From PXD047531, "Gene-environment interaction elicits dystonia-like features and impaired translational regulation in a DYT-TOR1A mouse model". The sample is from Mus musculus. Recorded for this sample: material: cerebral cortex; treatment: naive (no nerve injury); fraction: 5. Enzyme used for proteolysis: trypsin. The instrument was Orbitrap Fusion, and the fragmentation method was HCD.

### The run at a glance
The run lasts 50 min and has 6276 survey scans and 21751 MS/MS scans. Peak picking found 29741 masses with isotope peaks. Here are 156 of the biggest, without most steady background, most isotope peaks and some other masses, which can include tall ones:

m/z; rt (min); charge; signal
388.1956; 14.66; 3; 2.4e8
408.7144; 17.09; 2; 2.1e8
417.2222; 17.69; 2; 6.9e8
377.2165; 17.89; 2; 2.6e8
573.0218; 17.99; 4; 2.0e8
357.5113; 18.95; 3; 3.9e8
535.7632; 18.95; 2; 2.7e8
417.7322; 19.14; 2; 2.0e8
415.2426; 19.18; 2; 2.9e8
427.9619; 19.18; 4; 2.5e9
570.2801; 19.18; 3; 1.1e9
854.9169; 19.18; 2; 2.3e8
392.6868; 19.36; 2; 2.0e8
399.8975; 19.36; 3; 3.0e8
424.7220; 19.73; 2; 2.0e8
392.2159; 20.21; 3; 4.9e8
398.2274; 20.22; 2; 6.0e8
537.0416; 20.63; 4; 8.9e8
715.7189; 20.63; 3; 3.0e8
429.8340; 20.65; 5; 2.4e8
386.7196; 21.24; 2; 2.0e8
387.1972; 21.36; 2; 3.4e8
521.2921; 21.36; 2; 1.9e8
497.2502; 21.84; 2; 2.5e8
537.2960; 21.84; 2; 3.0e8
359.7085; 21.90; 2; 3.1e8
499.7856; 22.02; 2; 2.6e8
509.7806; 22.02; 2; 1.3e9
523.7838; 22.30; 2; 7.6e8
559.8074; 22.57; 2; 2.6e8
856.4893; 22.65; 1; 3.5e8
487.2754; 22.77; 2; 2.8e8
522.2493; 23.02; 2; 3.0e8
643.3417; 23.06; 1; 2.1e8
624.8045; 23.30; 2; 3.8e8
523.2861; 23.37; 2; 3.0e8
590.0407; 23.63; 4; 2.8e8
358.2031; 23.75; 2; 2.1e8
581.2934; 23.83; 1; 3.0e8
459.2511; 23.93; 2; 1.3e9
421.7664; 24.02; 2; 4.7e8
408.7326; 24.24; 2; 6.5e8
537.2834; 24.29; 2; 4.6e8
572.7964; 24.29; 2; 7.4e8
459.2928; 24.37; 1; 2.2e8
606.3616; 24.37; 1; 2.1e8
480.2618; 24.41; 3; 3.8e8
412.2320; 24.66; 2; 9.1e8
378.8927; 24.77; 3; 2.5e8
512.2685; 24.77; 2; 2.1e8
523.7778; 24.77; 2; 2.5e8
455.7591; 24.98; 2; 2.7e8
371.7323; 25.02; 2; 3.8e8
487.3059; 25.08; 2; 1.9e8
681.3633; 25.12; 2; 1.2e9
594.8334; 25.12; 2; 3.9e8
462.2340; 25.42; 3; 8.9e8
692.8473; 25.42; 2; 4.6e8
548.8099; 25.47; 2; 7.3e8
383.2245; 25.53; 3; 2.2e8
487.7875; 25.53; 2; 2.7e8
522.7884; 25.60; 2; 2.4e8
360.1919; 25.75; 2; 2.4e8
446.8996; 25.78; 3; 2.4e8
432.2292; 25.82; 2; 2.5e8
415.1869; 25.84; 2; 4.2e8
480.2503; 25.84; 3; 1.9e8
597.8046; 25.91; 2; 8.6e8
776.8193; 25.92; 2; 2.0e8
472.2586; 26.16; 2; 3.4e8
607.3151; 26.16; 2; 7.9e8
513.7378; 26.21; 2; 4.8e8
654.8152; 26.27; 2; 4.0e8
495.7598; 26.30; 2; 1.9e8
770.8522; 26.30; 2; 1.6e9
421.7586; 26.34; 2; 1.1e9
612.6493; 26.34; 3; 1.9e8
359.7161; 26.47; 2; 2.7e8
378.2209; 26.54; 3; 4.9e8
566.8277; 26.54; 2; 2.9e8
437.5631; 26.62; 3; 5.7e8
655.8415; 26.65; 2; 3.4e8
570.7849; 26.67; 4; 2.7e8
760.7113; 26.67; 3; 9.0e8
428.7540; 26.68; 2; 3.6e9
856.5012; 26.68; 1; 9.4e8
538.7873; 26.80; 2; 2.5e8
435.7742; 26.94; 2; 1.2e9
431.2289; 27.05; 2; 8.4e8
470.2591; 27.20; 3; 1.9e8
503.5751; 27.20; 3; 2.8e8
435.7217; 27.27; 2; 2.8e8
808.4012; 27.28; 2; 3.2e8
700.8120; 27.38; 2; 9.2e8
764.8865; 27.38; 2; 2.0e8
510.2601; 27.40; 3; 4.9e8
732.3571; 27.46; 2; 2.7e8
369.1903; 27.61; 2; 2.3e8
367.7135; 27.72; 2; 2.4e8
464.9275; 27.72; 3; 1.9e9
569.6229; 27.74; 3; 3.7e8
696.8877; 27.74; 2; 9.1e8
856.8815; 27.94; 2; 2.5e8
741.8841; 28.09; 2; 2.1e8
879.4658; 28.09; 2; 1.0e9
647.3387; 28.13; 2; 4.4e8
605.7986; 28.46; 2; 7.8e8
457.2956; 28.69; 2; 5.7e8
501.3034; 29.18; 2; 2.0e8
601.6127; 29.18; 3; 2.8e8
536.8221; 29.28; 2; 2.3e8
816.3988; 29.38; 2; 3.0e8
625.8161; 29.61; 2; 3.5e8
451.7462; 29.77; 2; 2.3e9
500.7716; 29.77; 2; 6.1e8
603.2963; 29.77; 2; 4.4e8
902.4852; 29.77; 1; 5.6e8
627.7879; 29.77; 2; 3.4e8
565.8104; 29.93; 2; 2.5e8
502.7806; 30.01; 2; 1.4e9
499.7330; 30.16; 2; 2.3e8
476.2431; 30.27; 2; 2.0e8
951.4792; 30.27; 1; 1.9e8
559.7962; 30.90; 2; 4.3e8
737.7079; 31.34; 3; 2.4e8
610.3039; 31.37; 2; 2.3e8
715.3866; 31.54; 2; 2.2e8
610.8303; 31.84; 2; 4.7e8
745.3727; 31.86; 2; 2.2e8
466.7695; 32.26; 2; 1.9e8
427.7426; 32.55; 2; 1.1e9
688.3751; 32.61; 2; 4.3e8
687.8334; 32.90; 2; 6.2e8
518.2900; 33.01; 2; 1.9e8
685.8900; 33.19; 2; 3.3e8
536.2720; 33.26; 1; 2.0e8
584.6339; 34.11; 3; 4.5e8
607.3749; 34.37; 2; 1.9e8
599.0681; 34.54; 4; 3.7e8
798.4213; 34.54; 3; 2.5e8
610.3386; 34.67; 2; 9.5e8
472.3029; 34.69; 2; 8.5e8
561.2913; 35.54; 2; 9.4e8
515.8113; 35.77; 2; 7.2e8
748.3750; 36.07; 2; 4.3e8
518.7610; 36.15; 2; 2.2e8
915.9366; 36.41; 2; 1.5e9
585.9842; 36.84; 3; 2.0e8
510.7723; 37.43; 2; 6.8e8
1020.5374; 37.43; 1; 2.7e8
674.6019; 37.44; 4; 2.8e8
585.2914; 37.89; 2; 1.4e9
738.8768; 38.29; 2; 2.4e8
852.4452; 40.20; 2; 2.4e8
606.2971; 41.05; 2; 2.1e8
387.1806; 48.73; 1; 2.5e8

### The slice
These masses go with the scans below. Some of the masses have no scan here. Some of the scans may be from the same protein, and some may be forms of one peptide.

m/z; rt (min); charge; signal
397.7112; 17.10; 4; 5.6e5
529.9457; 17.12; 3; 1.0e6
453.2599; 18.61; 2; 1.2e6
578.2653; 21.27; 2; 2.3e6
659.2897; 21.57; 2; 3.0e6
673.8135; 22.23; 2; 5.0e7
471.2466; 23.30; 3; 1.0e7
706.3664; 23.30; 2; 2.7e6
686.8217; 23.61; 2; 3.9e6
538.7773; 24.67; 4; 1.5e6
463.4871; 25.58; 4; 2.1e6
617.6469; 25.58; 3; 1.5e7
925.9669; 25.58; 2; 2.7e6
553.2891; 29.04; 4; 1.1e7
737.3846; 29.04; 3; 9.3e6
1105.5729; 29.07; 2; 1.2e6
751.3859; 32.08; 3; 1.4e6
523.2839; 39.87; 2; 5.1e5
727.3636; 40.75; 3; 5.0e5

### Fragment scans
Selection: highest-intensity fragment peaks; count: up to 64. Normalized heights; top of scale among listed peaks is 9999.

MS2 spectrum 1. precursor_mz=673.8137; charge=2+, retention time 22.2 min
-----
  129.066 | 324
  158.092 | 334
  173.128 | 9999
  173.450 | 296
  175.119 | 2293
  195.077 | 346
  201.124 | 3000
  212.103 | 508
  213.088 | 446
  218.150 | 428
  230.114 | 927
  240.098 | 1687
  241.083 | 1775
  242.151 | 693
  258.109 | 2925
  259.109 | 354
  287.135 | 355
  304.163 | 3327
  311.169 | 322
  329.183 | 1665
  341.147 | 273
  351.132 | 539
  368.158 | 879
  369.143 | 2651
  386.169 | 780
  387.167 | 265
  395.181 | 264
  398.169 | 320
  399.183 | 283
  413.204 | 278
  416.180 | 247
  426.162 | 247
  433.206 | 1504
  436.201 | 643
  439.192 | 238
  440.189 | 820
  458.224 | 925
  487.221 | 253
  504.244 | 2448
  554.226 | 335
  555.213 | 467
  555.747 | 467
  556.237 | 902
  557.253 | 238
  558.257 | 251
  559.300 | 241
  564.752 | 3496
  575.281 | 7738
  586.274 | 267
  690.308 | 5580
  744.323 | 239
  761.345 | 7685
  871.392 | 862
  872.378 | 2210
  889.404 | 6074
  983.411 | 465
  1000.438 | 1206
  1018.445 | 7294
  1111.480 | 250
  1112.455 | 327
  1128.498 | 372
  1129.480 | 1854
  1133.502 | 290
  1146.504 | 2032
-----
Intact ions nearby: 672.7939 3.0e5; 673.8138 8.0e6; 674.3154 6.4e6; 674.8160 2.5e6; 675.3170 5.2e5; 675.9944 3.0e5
Fragment annotation:
m/z 175.119: y1
m/z 304.163: y2
m/z 433.206: y3
m/z 504.244: y4
m/z 575.281: y5
m/z 690.308: y6
m/z 761.345: y7
m/z 889.404: y8
m/z 1018.445: y9
m/z 1146.504: y10
m/z 201.124: b2
m/z 329.183: b3
m/z 458.224: b4
m/z 158.092: y1-17
m/z 287.135: y2-17
m/z 416.180: y3-17
m/z 487.221: y4-17
m/z 558.257: y5-17
m/z 744.323: y7-17
m/z 871.392: y8-18
m/z 872.378: y8-17
m/z 436.201: y8-18^2+
m/z 1000.438: y9-18
m/z 1128.498: y10-18
m/z 1129.480: y10-17
m/z 564.752: y10-18^2+
m/z 311.169: b3-18
m/z 173.128: a2
m/z 230.114: internal QE-28
m/z 240.098: internal QE-18
m/z 242.151: internal LQ
m/z 258.109: internal QE
m/z 368.158: internal QEQ-18
m/z 386.169: internal QEQ
Assignment: SLQEQADAAEER
Reliability: secure

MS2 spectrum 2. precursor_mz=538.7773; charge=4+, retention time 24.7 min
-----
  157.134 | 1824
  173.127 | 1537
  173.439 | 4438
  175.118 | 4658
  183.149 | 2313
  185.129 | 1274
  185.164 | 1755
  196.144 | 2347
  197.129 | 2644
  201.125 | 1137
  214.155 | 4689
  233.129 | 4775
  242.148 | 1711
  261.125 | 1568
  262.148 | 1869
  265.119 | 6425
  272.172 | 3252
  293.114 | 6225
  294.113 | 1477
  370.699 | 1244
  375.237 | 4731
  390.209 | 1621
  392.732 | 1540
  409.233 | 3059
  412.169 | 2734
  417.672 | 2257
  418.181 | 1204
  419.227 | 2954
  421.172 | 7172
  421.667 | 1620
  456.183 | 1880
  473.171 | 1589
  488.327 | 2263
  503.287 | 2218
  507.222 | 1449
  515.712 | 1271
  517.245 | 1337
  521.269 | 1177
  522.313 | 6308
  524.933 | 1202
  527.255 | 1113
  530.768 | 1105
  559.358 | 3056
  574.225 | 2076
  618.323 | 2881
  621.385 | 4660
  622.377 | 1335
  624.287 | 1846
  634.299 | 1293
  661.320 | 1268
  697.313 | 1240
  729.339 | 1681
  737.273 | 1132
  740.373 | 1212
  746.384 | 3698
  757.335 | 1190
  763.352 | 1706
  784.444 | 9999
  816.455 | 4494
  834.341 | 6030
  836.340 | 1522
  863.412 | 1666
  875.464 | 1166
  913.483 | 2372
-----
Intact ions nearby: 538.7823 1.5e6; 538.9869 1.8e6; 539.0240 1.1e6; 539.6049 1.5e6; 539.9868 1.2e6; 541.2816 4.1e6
Fragment annotation: -
Assignment: no peptide assigned

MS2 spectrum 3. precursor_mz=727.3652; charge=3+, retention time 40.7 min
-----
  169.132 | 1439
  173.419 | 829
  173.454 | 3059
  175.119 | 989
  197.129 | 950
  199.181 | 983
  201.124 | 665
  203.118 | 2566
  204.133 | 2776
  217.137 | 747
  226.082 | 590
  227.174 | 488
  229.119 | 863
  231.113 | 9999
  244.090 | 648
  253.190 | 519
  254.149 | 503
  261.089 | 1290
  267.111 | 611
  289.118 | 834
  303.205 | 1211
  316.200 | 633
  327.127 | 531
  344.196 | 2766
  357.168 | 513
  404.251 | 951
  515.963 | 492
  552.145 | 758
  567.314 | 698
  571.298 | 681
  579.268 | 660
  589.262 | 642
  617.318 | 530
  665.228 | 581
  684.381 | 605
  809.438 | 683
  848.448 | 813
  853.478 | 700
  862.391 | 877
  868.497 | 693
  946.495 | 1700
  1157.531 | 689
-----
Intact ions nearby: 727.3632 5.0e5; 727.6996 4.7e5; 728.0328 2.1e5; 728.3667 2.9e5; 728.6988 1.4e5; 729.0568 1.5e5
Fragment annotation:
m/z 204.133: y2
m/z 303.205: y3
m/z 404.251: y4
m/z 567.314: y5
m/z 809.438: y7
m/z 946.495: y8
m/z 862.391: y14^2+
m/z 231.113: b2
m/z 344.196: b3
m/z 617.318: b5
m/z 203.118: a2
m/z 316.200: a3
m/z 199.181: internal II-28
m/z 201.124: internal TV
m/z 227.174: internal II
m/z 229.119: internal DL
m/z 267.111: internal HE
m/z 552.145: internal C[+57.0215]M[+15.9949]ED
Assignment: [+26.0157]-FGIIC[+57.0215]M[+15.9949]EDLIHEIYTVGK
Reliability: probable

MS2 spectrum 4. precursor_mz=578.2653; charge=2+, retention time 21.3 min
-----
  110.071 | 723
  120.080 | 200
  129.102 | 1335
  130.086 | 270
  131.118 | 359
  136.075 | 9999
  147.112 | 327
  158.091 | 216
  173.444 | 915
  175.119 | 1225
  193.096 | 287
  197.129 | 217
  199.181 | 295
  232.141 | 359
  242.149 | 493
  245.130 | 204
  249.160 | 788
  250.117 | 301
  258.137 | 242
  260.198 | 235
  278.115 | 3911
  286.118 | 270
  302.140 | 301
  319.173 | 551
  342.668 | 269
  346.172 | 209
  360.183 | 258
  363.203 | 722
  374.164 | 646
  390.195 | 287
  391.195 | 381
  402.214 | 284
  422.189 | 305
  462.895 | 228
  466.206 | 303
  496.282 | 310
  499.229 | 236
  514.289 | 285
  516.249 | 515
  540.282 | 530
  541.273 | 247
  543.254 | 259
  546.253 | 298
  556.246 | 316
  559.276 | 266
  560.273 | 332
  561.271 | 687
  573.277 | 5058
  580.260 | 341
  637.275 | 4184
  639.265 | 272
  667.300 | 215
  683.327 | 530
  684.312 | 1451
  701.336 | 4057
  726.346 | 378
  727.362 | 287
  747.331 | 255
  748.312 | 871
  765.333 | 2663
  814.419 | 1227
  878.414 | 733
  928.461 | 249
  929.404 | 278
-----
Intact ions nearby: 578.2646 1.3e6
Fragment annotation:
m/z 175.119: y1
m/z 232.141: y2
m/z 319.173: y3
m/z 466.206: y4
m/z 580.260: y5
m/z 637.275: y6
m/z 765.333: y7
m/z 878.414: y8
m/z 278.115: b3
m/z 391.195: b4
m/z 158.091: y1-17
m/z 402.214: y4-64
m/z 573.277: y6-64
m/z 701.336: y7-64
m/z 747.331: y7-18
m/z 748.312: y7-17
m/z 374.164: y7-18^2+
m/z 814.419: y8-64
m/z 250.117: a3
m/z 363.203: a4
m/z 242.149: internal LQ
m/z 136.075: Y immonium
Assignment: GGYLQGNM[+15.9949]SGR
Reliability: secure

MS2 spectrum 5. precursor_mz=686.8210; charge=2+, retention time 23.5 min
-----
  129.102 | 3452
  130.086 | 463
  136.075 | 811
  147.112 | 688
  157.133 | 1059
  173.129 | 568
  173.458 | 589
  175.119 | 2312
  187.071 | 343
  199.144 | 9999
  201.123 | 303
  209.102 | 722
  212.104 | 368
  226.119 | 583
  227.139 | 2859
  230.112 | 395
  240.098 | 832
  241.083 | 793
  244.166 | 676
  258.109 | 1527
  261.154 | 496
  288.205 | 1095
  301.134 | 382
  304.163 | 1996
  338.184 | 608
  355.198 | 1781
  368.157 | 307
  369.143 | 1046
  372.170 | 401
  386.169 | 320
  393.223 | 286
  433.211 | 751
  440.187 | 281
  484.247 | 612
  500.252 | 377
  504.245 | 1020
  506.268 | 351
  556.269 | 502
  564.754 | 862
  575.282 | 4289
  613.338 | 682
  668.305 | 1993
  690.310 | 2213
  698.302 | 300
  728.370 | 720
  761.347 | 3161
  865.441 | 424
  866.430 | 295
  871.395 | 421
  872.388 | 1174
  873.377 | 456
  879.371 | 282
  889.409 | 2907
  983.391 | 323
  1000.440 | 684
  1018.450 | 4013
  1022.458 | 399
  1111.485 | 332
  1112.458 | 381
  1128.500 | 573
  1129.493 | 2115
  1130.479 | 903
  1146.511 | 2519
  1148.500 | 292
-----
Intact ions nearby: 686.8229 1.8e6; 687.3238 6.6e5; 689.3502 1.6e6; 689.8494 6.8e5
Relative to scan 1, the neutral mass is about 26.01 Da heavier. Shared peaks include that scan's y3, y4, y5, y6, y7, y8, y9 and y10. Moved by the same mass: that scan's b2 to 227.139, b3 to 355.198, b4 to 484.247.
Fragment annotation:
m/z 175.119: y1
m/z 304.163: y2
m/z 433.211: y3
m/z 504.245: y4
m/z 575.282: y5
m/z 690.310: y6
m/z 761.347: y7
m/z 889.409: y8
m/z 1018.450: y9
m/z 1146.511: y10
m/z 227.139: b2
m/z 355.198: b3
m/z 484.247: b4
m/z 372.170: y7-18^2+
m/z 871.395: y8-18
m/z 872.388: y8-17
m/z 1000.440: y9-18
m/z 1128.500: y10-18
m/z 1129.493: y10-17
m/z 564.754: y10-18^2+
m/z 199.144: a2
m/z 187.071: internal AD
m/z 240.098: internal QE-18
m/z 258.109: internal QE
m/z 368.157: internal QEQ-18
m/z 386.169: internal QEQ
Assignment: [+26.0157]-SLQEQADAAEER
Reliability: probable

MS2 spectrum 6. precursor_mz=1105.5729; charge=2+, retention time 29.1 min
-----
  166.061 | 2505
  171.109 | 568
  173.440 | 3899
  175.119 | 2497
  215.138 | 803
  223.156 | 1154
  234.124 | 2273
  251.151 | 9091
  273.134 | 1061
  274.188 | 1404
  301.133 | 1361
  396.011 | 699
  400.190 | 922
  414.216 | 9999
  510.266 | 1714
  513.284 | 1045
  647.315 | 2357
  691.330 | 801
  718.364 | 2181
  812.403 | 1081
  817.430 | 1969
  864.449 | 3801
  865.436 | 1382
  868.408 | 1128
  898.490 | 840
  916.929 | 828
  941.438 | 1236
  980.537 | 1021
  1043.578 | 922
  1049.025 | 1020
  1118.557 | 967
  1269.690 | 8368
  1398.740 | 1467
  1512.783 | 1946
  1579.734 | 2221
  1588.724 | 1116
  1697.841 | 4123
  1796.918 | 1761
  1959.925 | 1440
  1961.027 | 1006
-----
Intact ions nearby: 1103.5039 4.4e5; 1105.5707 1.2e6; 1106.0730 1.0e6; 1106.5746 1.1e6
Fragment annotation:
m/z 175.119: y1
m/z 510.266: y4
m/z 647.315: y5
m/z 718.364: y6
m/z 817.430: y7
m/z 1269.690: y11
m/z 1398.740: y12
m/z 1512.783: y13
m/z 1697.841: y15
m/z 1796.918: y16
m/z 1049.025: y18^2+
m/z 251.151: b2
m/z 414.216: b3
m/z 513.284: b4
m/z 812.403: b7
m/z 941.438: b8
m/z 223.156: a2
Assignment: IHYVGQNEPELLVAHAYTR
Reliability: secure

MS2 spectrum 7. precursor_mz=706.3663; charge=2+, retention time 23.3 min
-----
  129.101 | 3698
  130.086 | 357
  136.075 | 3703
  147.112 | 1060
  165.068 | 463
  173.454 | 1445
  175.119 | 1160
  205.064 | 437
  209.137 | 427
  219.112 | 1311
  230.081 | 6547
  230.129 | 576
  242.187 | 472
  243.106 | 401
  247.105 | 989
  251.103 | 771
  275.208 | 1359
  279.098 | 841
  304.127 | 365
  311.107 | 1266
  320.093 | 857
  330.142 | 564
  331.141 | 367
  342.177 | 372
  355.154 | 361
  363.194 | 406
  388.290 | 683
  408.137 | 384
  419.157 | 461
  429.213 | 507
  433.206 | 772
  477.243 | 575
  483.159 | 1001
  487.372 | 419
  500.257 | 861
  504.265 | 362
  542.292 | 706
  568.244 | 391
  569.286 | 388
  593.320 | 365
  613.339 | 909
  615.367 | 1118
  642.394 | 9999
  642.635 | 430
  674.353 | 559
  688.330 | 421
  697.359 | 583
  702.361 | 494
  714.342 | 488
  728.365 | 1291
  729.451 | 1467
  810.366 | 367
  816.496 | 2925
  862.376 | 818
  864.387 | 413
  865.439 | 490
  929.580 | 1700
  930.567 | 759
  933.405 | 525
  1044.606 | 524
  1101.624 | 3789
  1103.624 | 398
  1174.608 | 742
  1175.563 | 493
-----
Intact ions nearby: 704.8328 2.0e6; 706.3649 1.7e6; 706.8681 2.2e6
Fragment annotation:
m/z 147.112: y1
m/z 275.208: y2
m/z 388.290: y3
m/z 729.451: y7
m/z 816.496: y8
m/z 929.580: y9
m/z 1044.606: y10
m/z 1101.624: y11
m/z 311.107: b2
m/z 483.159: b4
m/z 129.101: y1-18
m/z 130.086: y1-17
m/z 304.127: b3-64
m/z 419.157: b4-64
m/z 697.359: prec-18^2+
m/z 320.093: internal M[+15.9949]GD
m/z 330.142: internal SGGQ
m/z 342.177: internal GGQV
m/z 136.075: Y immonium
Assignment: YM[+15.9949]GDLSGGQVLKK
Reliability: secure

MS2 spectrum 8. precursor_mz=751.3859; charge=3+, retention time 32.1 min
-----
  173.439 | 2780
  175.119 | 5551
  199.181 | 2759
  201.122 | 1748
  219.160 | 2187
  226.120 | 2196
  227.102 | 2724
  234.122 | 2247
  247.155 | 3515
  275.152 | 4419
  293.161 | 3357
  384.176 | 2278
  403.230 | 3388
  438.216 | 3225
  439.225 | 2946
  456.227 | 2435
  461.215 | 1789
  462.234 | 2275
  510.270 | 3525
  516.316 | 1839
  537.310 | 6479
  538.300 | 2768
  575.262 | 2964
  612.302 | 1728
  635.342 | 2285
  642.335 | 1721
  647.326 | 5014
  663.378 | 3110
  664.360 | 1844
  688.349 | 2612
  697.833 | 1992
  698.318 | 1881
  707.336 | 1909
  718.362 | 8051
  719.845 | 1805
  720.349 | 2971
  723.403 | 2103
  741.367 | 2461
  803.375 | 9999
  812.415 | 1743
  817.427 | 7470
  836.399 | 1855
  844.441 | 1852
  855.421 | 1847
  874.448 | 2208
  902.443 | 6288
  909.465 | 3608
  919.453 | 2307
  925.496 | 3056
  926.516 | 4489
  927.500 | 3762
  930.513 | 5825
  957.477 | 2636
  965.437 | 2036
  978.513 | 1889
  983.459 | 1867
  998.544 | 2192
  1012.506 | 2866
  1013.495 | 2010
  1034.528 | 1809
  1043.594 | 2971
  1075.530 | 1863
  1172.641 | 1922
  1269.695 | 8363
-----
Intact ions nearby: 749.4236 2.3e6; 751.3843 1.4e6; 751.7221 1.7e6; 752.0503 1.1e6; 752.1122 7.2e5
Against scan 6, the neutral mass is about 42.00 Da heavier. The peaks in common include scan 6's y1, y4, y5, y6, y7 and y11. Moved by the same mass: scan 6's b2 to 293.161, b3 to 456.227, b8 to 983.459.
Fragment annotation:
m/z 175.119: y1
m/z 439.225: y3
m/z 510.270: y4
m/z 647.326: y5
m/z 718.362: y6
m/z 817.427: y7
m/z 930.513: y8
m/z 1043.594: y9
m/z 1172.641: y10
m/z 1269.695: y11
m/z 635.342: y11^2+
m/z 293.161: b2
m/z 456.227: b3
m/z 983.459: b8
m/z 812.415: y14-17^2+
m/z 275.152: b2-18
m/z 438.216: b3-18
m/z 836.399: b7-18
m/z 965.437: b8-18
Assignment: [+42.0106]-IHYVGQNEPELLVAHAYTR
Reliability: probable

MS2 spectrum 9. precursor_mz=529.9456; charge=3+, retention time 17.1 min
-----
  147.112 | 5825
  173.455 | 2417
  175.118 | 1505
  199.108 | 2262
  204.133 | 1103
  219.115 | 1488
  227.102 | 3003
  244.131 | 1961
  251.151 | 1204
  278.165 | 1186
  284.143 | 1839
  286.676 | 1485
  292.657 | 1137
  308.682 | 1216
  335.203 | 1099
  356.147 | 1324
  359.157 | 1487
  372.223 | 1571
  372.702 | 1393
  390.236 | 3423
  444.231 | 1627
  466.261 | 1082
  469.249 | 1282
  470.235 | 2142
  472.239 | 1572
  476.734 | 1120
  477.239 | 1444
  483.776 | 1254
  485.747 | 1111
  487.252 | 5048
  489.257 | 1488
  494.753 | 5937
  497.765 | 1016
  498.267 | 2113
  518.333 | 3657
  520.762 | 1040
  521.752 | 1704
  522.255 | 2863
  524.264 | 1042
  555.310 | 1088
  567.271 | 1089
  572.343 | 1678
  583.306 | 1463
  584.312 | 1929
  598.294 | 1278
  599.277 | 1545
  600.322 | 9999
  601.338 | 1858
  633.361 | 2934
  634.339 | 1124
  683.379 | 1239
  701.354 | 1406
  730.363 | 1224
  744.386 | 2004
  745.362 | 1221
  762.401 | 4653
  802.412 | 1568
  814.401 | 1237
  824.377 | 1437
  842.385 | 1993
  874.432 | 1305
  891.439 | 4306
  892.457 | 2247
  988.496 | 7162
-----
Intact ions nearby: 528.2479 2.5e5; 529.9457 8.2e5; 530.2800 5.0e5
Fragment annotation:
m/z 147.112: y1
m/z 390.236: y4
m/z 518.333: y5
m/z 633.361: y6
m/z 762.401: y7
m/z 891.439: y8
m/z 988.496: y9
m/z 494.753: y9^2+
m/z 730.363: y13^2+
m/z 372.223: b3
m/z 487.252: b4
m/z 244.131: b4^2+
m/z 251.151: y5-17^2+
m/z 744.386: y7-18
m/z 745.362: y7-17
m/z 372.702: y7-18^2+
m/z 874.432: y8-17
m/z 485.747: y9-18^2+
m/z 469.249: b4-18
m/z 583.306: b5-17
m/z 524.264: prec-17^3+
m/z 199.108: internal PE-28
m/z 227.102: internal PE
m/z 356.147: internal PEE
m/z 359.157: internal KDD
m/z 472.239: internal KDDI
Assignment: KKDDIPEEDKGSVK
Reliability: secure

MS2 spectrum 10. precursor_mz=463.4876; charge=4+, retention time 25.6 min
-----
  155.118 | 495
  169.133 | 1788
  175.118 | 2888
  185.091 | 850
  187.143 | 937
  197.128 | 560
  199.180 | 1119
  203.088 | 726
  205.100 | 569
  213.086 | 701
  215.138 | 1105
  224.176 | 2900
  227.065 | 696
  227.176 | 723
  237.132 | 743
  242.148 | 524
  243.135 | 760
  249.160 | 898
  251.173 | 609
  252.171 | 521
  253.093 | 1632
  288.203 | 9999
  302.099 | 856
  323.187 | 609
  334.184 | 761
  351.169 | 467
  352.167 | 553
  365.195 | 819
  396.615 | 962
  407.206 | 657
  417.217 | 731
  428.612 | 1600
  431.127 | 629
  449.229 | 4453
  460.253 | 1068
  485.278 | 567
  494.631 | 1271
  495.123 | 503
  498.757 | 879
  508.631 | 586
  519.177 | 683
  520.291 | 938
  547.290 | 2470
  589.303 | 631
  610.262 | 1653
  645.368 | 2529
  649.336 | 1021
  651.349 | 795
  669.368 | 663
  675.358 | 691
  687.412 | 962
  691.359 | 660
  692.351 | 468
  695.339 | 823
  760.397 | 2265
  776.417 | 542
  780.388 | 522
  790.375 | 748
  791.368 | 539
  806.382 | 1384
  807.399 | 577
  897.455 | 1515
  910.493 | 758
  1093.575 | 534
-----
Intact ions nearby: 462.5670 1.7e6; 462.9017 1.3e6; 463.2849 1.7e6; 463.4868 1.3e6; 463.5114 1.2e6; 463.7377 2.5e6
Fragment annotation:
m/z 175.118: y1
m/z 288.203: y2
m/z 460.253: y4
m/z 645.368: y6
m/z 323.187: y6^2+
m/z 760.397: y7
m/z 897.455: y8
m/z 449.229: y8^2+
m/z 498.757: y9^2+
m/z 1093.575: y10
m/z 547.290: y10^2+
m/z 365.195: y10^3+
m/z 213.086: b2-18
m/z 169.133: internal PV-28
m/z 187.143: internal TL-28
m/z 197.128: internal PV
m/z 215.138: internal TL
m/z 237.132: internal VH
m/z 243.135: internal LE
m/z 253.093: internal HD
m/z 302.099: internal EDG
Assignment: ETLEDGLPVHDGKGDIR
Reliability: secure

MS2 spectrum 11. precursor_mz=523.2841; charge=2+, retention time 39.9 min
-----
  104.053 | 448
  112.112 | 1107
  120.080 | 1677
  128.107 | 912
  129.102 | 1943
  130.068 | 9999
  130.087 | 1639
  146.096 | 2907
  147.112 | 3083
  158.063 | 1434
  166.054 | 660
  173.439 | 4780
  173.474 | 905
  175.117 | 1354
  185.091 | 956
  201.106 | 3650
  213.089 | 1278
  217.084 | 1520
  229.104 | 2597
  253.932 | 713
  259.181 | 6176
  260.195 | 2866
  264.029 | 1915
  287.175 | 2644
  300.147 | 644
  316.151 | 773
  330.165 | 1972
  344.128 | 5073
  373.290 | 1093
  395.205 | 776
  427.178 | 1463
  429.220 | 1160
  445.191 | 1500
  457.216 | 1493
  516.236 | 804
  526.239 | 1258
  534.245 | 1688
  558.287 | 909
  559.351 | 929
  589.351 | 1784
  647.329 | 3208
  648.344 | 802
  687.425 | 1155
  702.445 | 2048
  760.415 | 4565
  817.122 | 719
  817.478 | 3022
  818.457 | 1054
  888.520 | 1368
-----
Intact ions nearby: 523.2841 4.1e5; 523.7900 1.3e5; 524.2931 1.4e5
Fragment annotation:
m/z 147.112: y1
m/z 260.195: y2
m/z 589.351: y5
m/z 702.445: y6
m/z 817.478: y7
m/z 888.520: y8
m/z 158.063: b1
m/z 229.104: b2
m/z 344.128: b3
m/z 457.216: b4
m/z 129.102: y1-18
m/z 130.087: y1-17
m/z 526.239: b5-18
m/z 130.068: a1
m/z 201.106: a2
m/z 429.220: a4
m/z 217.084: internal SE
m/z 316.151: internal DLS
m/z 330.165: internal LSE
m/z 445.191: internal DLSE
m/z 104.053: M immonium
Assignment: [+26.0157]-MADLSELLK
Reliability: probable

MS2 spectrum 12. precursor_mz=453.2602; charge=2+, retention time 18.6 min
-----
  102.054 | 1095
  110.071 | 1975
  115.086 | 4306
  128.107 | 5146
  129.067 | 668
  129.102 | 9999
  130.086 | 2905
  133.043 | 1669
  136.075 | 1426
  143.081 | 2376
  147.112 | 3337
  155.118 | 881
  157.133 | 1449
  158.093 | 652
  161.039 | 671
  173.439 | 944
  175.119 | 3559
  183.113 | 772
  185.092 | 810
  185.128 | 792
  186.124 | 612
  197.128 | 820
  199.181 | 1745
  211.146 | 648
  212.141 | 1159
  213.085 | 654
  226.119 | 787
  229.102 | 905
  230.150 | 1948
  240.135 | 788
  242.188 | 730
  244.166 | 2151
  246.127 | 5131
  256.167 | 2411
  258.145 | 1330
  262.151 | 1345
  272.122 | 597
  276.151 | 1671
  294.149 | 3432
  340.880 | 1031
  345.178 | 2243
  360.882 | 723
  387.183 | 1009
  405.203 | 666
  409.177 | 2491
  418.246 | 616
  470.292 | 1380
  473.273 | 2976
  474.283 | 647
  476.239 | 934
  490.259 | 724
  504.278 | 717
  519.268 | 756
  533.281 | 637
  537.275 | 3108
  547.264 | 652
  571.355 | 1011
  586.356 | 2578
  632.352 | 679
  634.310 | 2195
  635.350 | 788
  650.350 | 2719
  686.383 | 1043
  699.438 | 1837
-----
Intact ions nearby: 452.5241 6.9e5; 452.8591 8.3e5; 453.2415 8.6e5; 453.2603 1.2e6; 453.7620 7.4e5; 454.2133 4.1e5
Fragment annotation:
m/z 147.112: y1
m/z 294.149: y2
m/z 409.177: y3
m/z 537.275: y4
m/z 650.350: y5
m/z 143.081: b2
m/z 256.167: b3
m/z 129.102: y1-18
m/z 130.086: y1-17
m/z 230.150: y2-64
m/z 345.178: y3-64
m/z 473.273: y4-64
m/z 519.268: y4-18
m/z 586.356: y5-64
m/z 632.352: y5-18
m/z 699.438: y6-64
m/z 115.086: a2
Assignment: AALIKDM[+15.9949]K
Reliability: secure

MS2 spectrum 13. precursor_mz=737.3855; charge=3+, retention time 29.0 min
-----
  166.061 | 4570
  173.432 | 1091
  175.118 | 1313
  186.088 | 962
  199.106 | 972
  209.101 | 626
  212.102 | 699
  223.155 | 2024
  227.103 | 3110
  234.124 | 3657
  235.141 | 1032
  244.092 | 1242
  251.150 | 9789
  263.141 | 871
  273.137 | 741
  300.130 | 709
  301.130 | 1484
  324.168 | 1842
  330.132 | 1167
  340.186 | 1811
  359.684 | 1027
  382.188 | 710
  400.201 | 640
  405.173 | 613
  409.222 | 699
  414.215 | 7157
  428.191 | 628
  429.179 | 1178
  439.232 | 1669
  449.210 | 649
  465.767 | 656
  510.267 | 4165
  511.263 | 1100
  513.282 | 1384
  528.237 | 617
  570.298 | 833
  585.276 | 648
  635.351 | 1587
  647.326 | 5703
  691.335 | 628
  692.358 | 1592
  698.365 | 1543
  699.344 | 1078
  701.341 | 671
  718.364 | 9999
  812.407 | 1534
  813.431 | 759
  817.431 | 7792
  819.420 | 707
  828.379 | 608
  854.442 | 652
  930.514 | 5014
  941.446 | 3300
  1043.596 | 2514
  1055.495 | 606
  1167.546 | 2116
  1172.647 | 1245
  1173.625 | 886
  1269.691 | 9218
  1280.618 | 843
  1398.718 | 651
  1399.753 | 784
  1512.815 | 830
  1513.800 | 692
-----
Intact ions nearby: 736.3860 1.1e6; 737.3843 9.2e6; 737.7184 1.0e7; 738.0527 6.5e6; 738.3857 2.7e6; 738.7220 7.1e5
Same neutral mass as scan 6, in a different charge state and at about the same time. Recurring here: that scan's b8, y1, y4, y5, y6, y7, y11 and y12.
Fragment annotation:
m/z 175.118: y1
m/z 439.232: y3
m/z 510.267: y4
m/z 647.326: y5
m/z 324.168: y5^2+
m/z 718.364: y6
m/z 359.684: y6^2+
m/z 817.431: y7
m/z 409.222: y7^2+
m/z 930.514: y8
m/z 465.767: y8^2+
m/z 1043.596: y9
m/z 1172.647: y10
m/z 1269.691: y11
m/z 635.351: y11^2+
m/z 1398.718: y12
m/z 251.150: b2
m/z 414.215: b3
m/z 513.282: b4
m/z 570.298: b5
m/z 698.365: b6
m/z 812.407: b7
m/z 941.446: b8
m/z 1167.546: b10
m/z 1280.618: b11
m/z 701.341: y6-17
m/z 223.155: a2
m/z 186.088: internal GQ
m/z 199.106: internal EP-28
m/z 227.103: internal EP
m/z 244.092: internal NE
m/z 263.141: internal YV
m/z 273.137: internal HY-28
m/z 300.130: internal GQN
m/z 301.130: internal HY
m/z 340.186: internal PEL
m/z 400.201: internal HYV
Assignment: IHYVGQNEPELLVAHAYTR
Reliability: secure

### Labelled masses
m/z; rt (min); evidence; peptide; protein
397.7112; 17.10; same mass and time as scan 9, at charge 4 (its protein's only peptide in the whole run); KKDDIPEEDKGSVK; Frg1 (rests on one peptide)
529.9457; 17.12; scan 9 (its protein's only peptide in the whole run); KKDDIPEEDKGSVK; Frg1 (rests on one peptide)
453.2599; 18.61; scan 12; AALIKDM[+15.9949]K; Hmox2
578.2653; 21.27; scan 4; GGYLQGNM[+15.9949]SGR; Slc7a11
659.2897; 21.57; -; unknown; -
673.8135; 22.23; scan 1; SLQEQADAAEER; Tpm1
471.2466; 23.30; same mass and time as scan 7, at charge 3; YM[+15.9949]GDLSGGQVLKK; Hmox2
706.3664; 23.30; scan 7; YM[+15.9949]GDLSGGQVLKK; Hmox2
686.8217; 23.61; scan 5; [+26.0157]-SLQEQADAAEER; Tpm1
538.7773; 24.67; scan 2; unknown; -
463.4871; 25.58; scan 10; ETLEDGLPVHDGKGDIR; Hmox2
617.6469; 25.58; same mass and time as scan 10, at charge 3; ETLEDGLPVHDGKGDIR; Hmox2
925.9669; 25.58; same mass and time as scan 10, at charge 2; ETLEDGLPVHDGKGDIR; Hmox2
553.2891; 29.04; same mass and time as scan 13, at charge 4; IHYVGQNEPELLVAHAYTR; Hmox2
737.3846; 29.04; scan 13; IHYVGQNEPELLVAHAYTR; Hmox2
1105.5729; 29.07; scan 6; IHYVGQNEPELLVAHAYTR; Hmox2
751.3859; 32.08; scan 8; [+42.0106]-IHYVGQNEPELLVAHAYTR; Hmox2
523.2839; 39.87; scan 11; [+26.0157]-MADLSELLK; Hmox2
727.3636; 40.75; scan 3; [+26.0157]-FGIIC[+57.0215]M[+15.9949]EDLIHEIYTVGK; Rpl7

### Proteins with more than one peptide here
- Scans 6, 7, 8, 10, 11, 12 and 13: 5 peptides of Heme oxygenase 2 (Hmox2, O70252). These scans cover residues 29-37, 106-113, 137-168 and 246-262 of its 315 residues.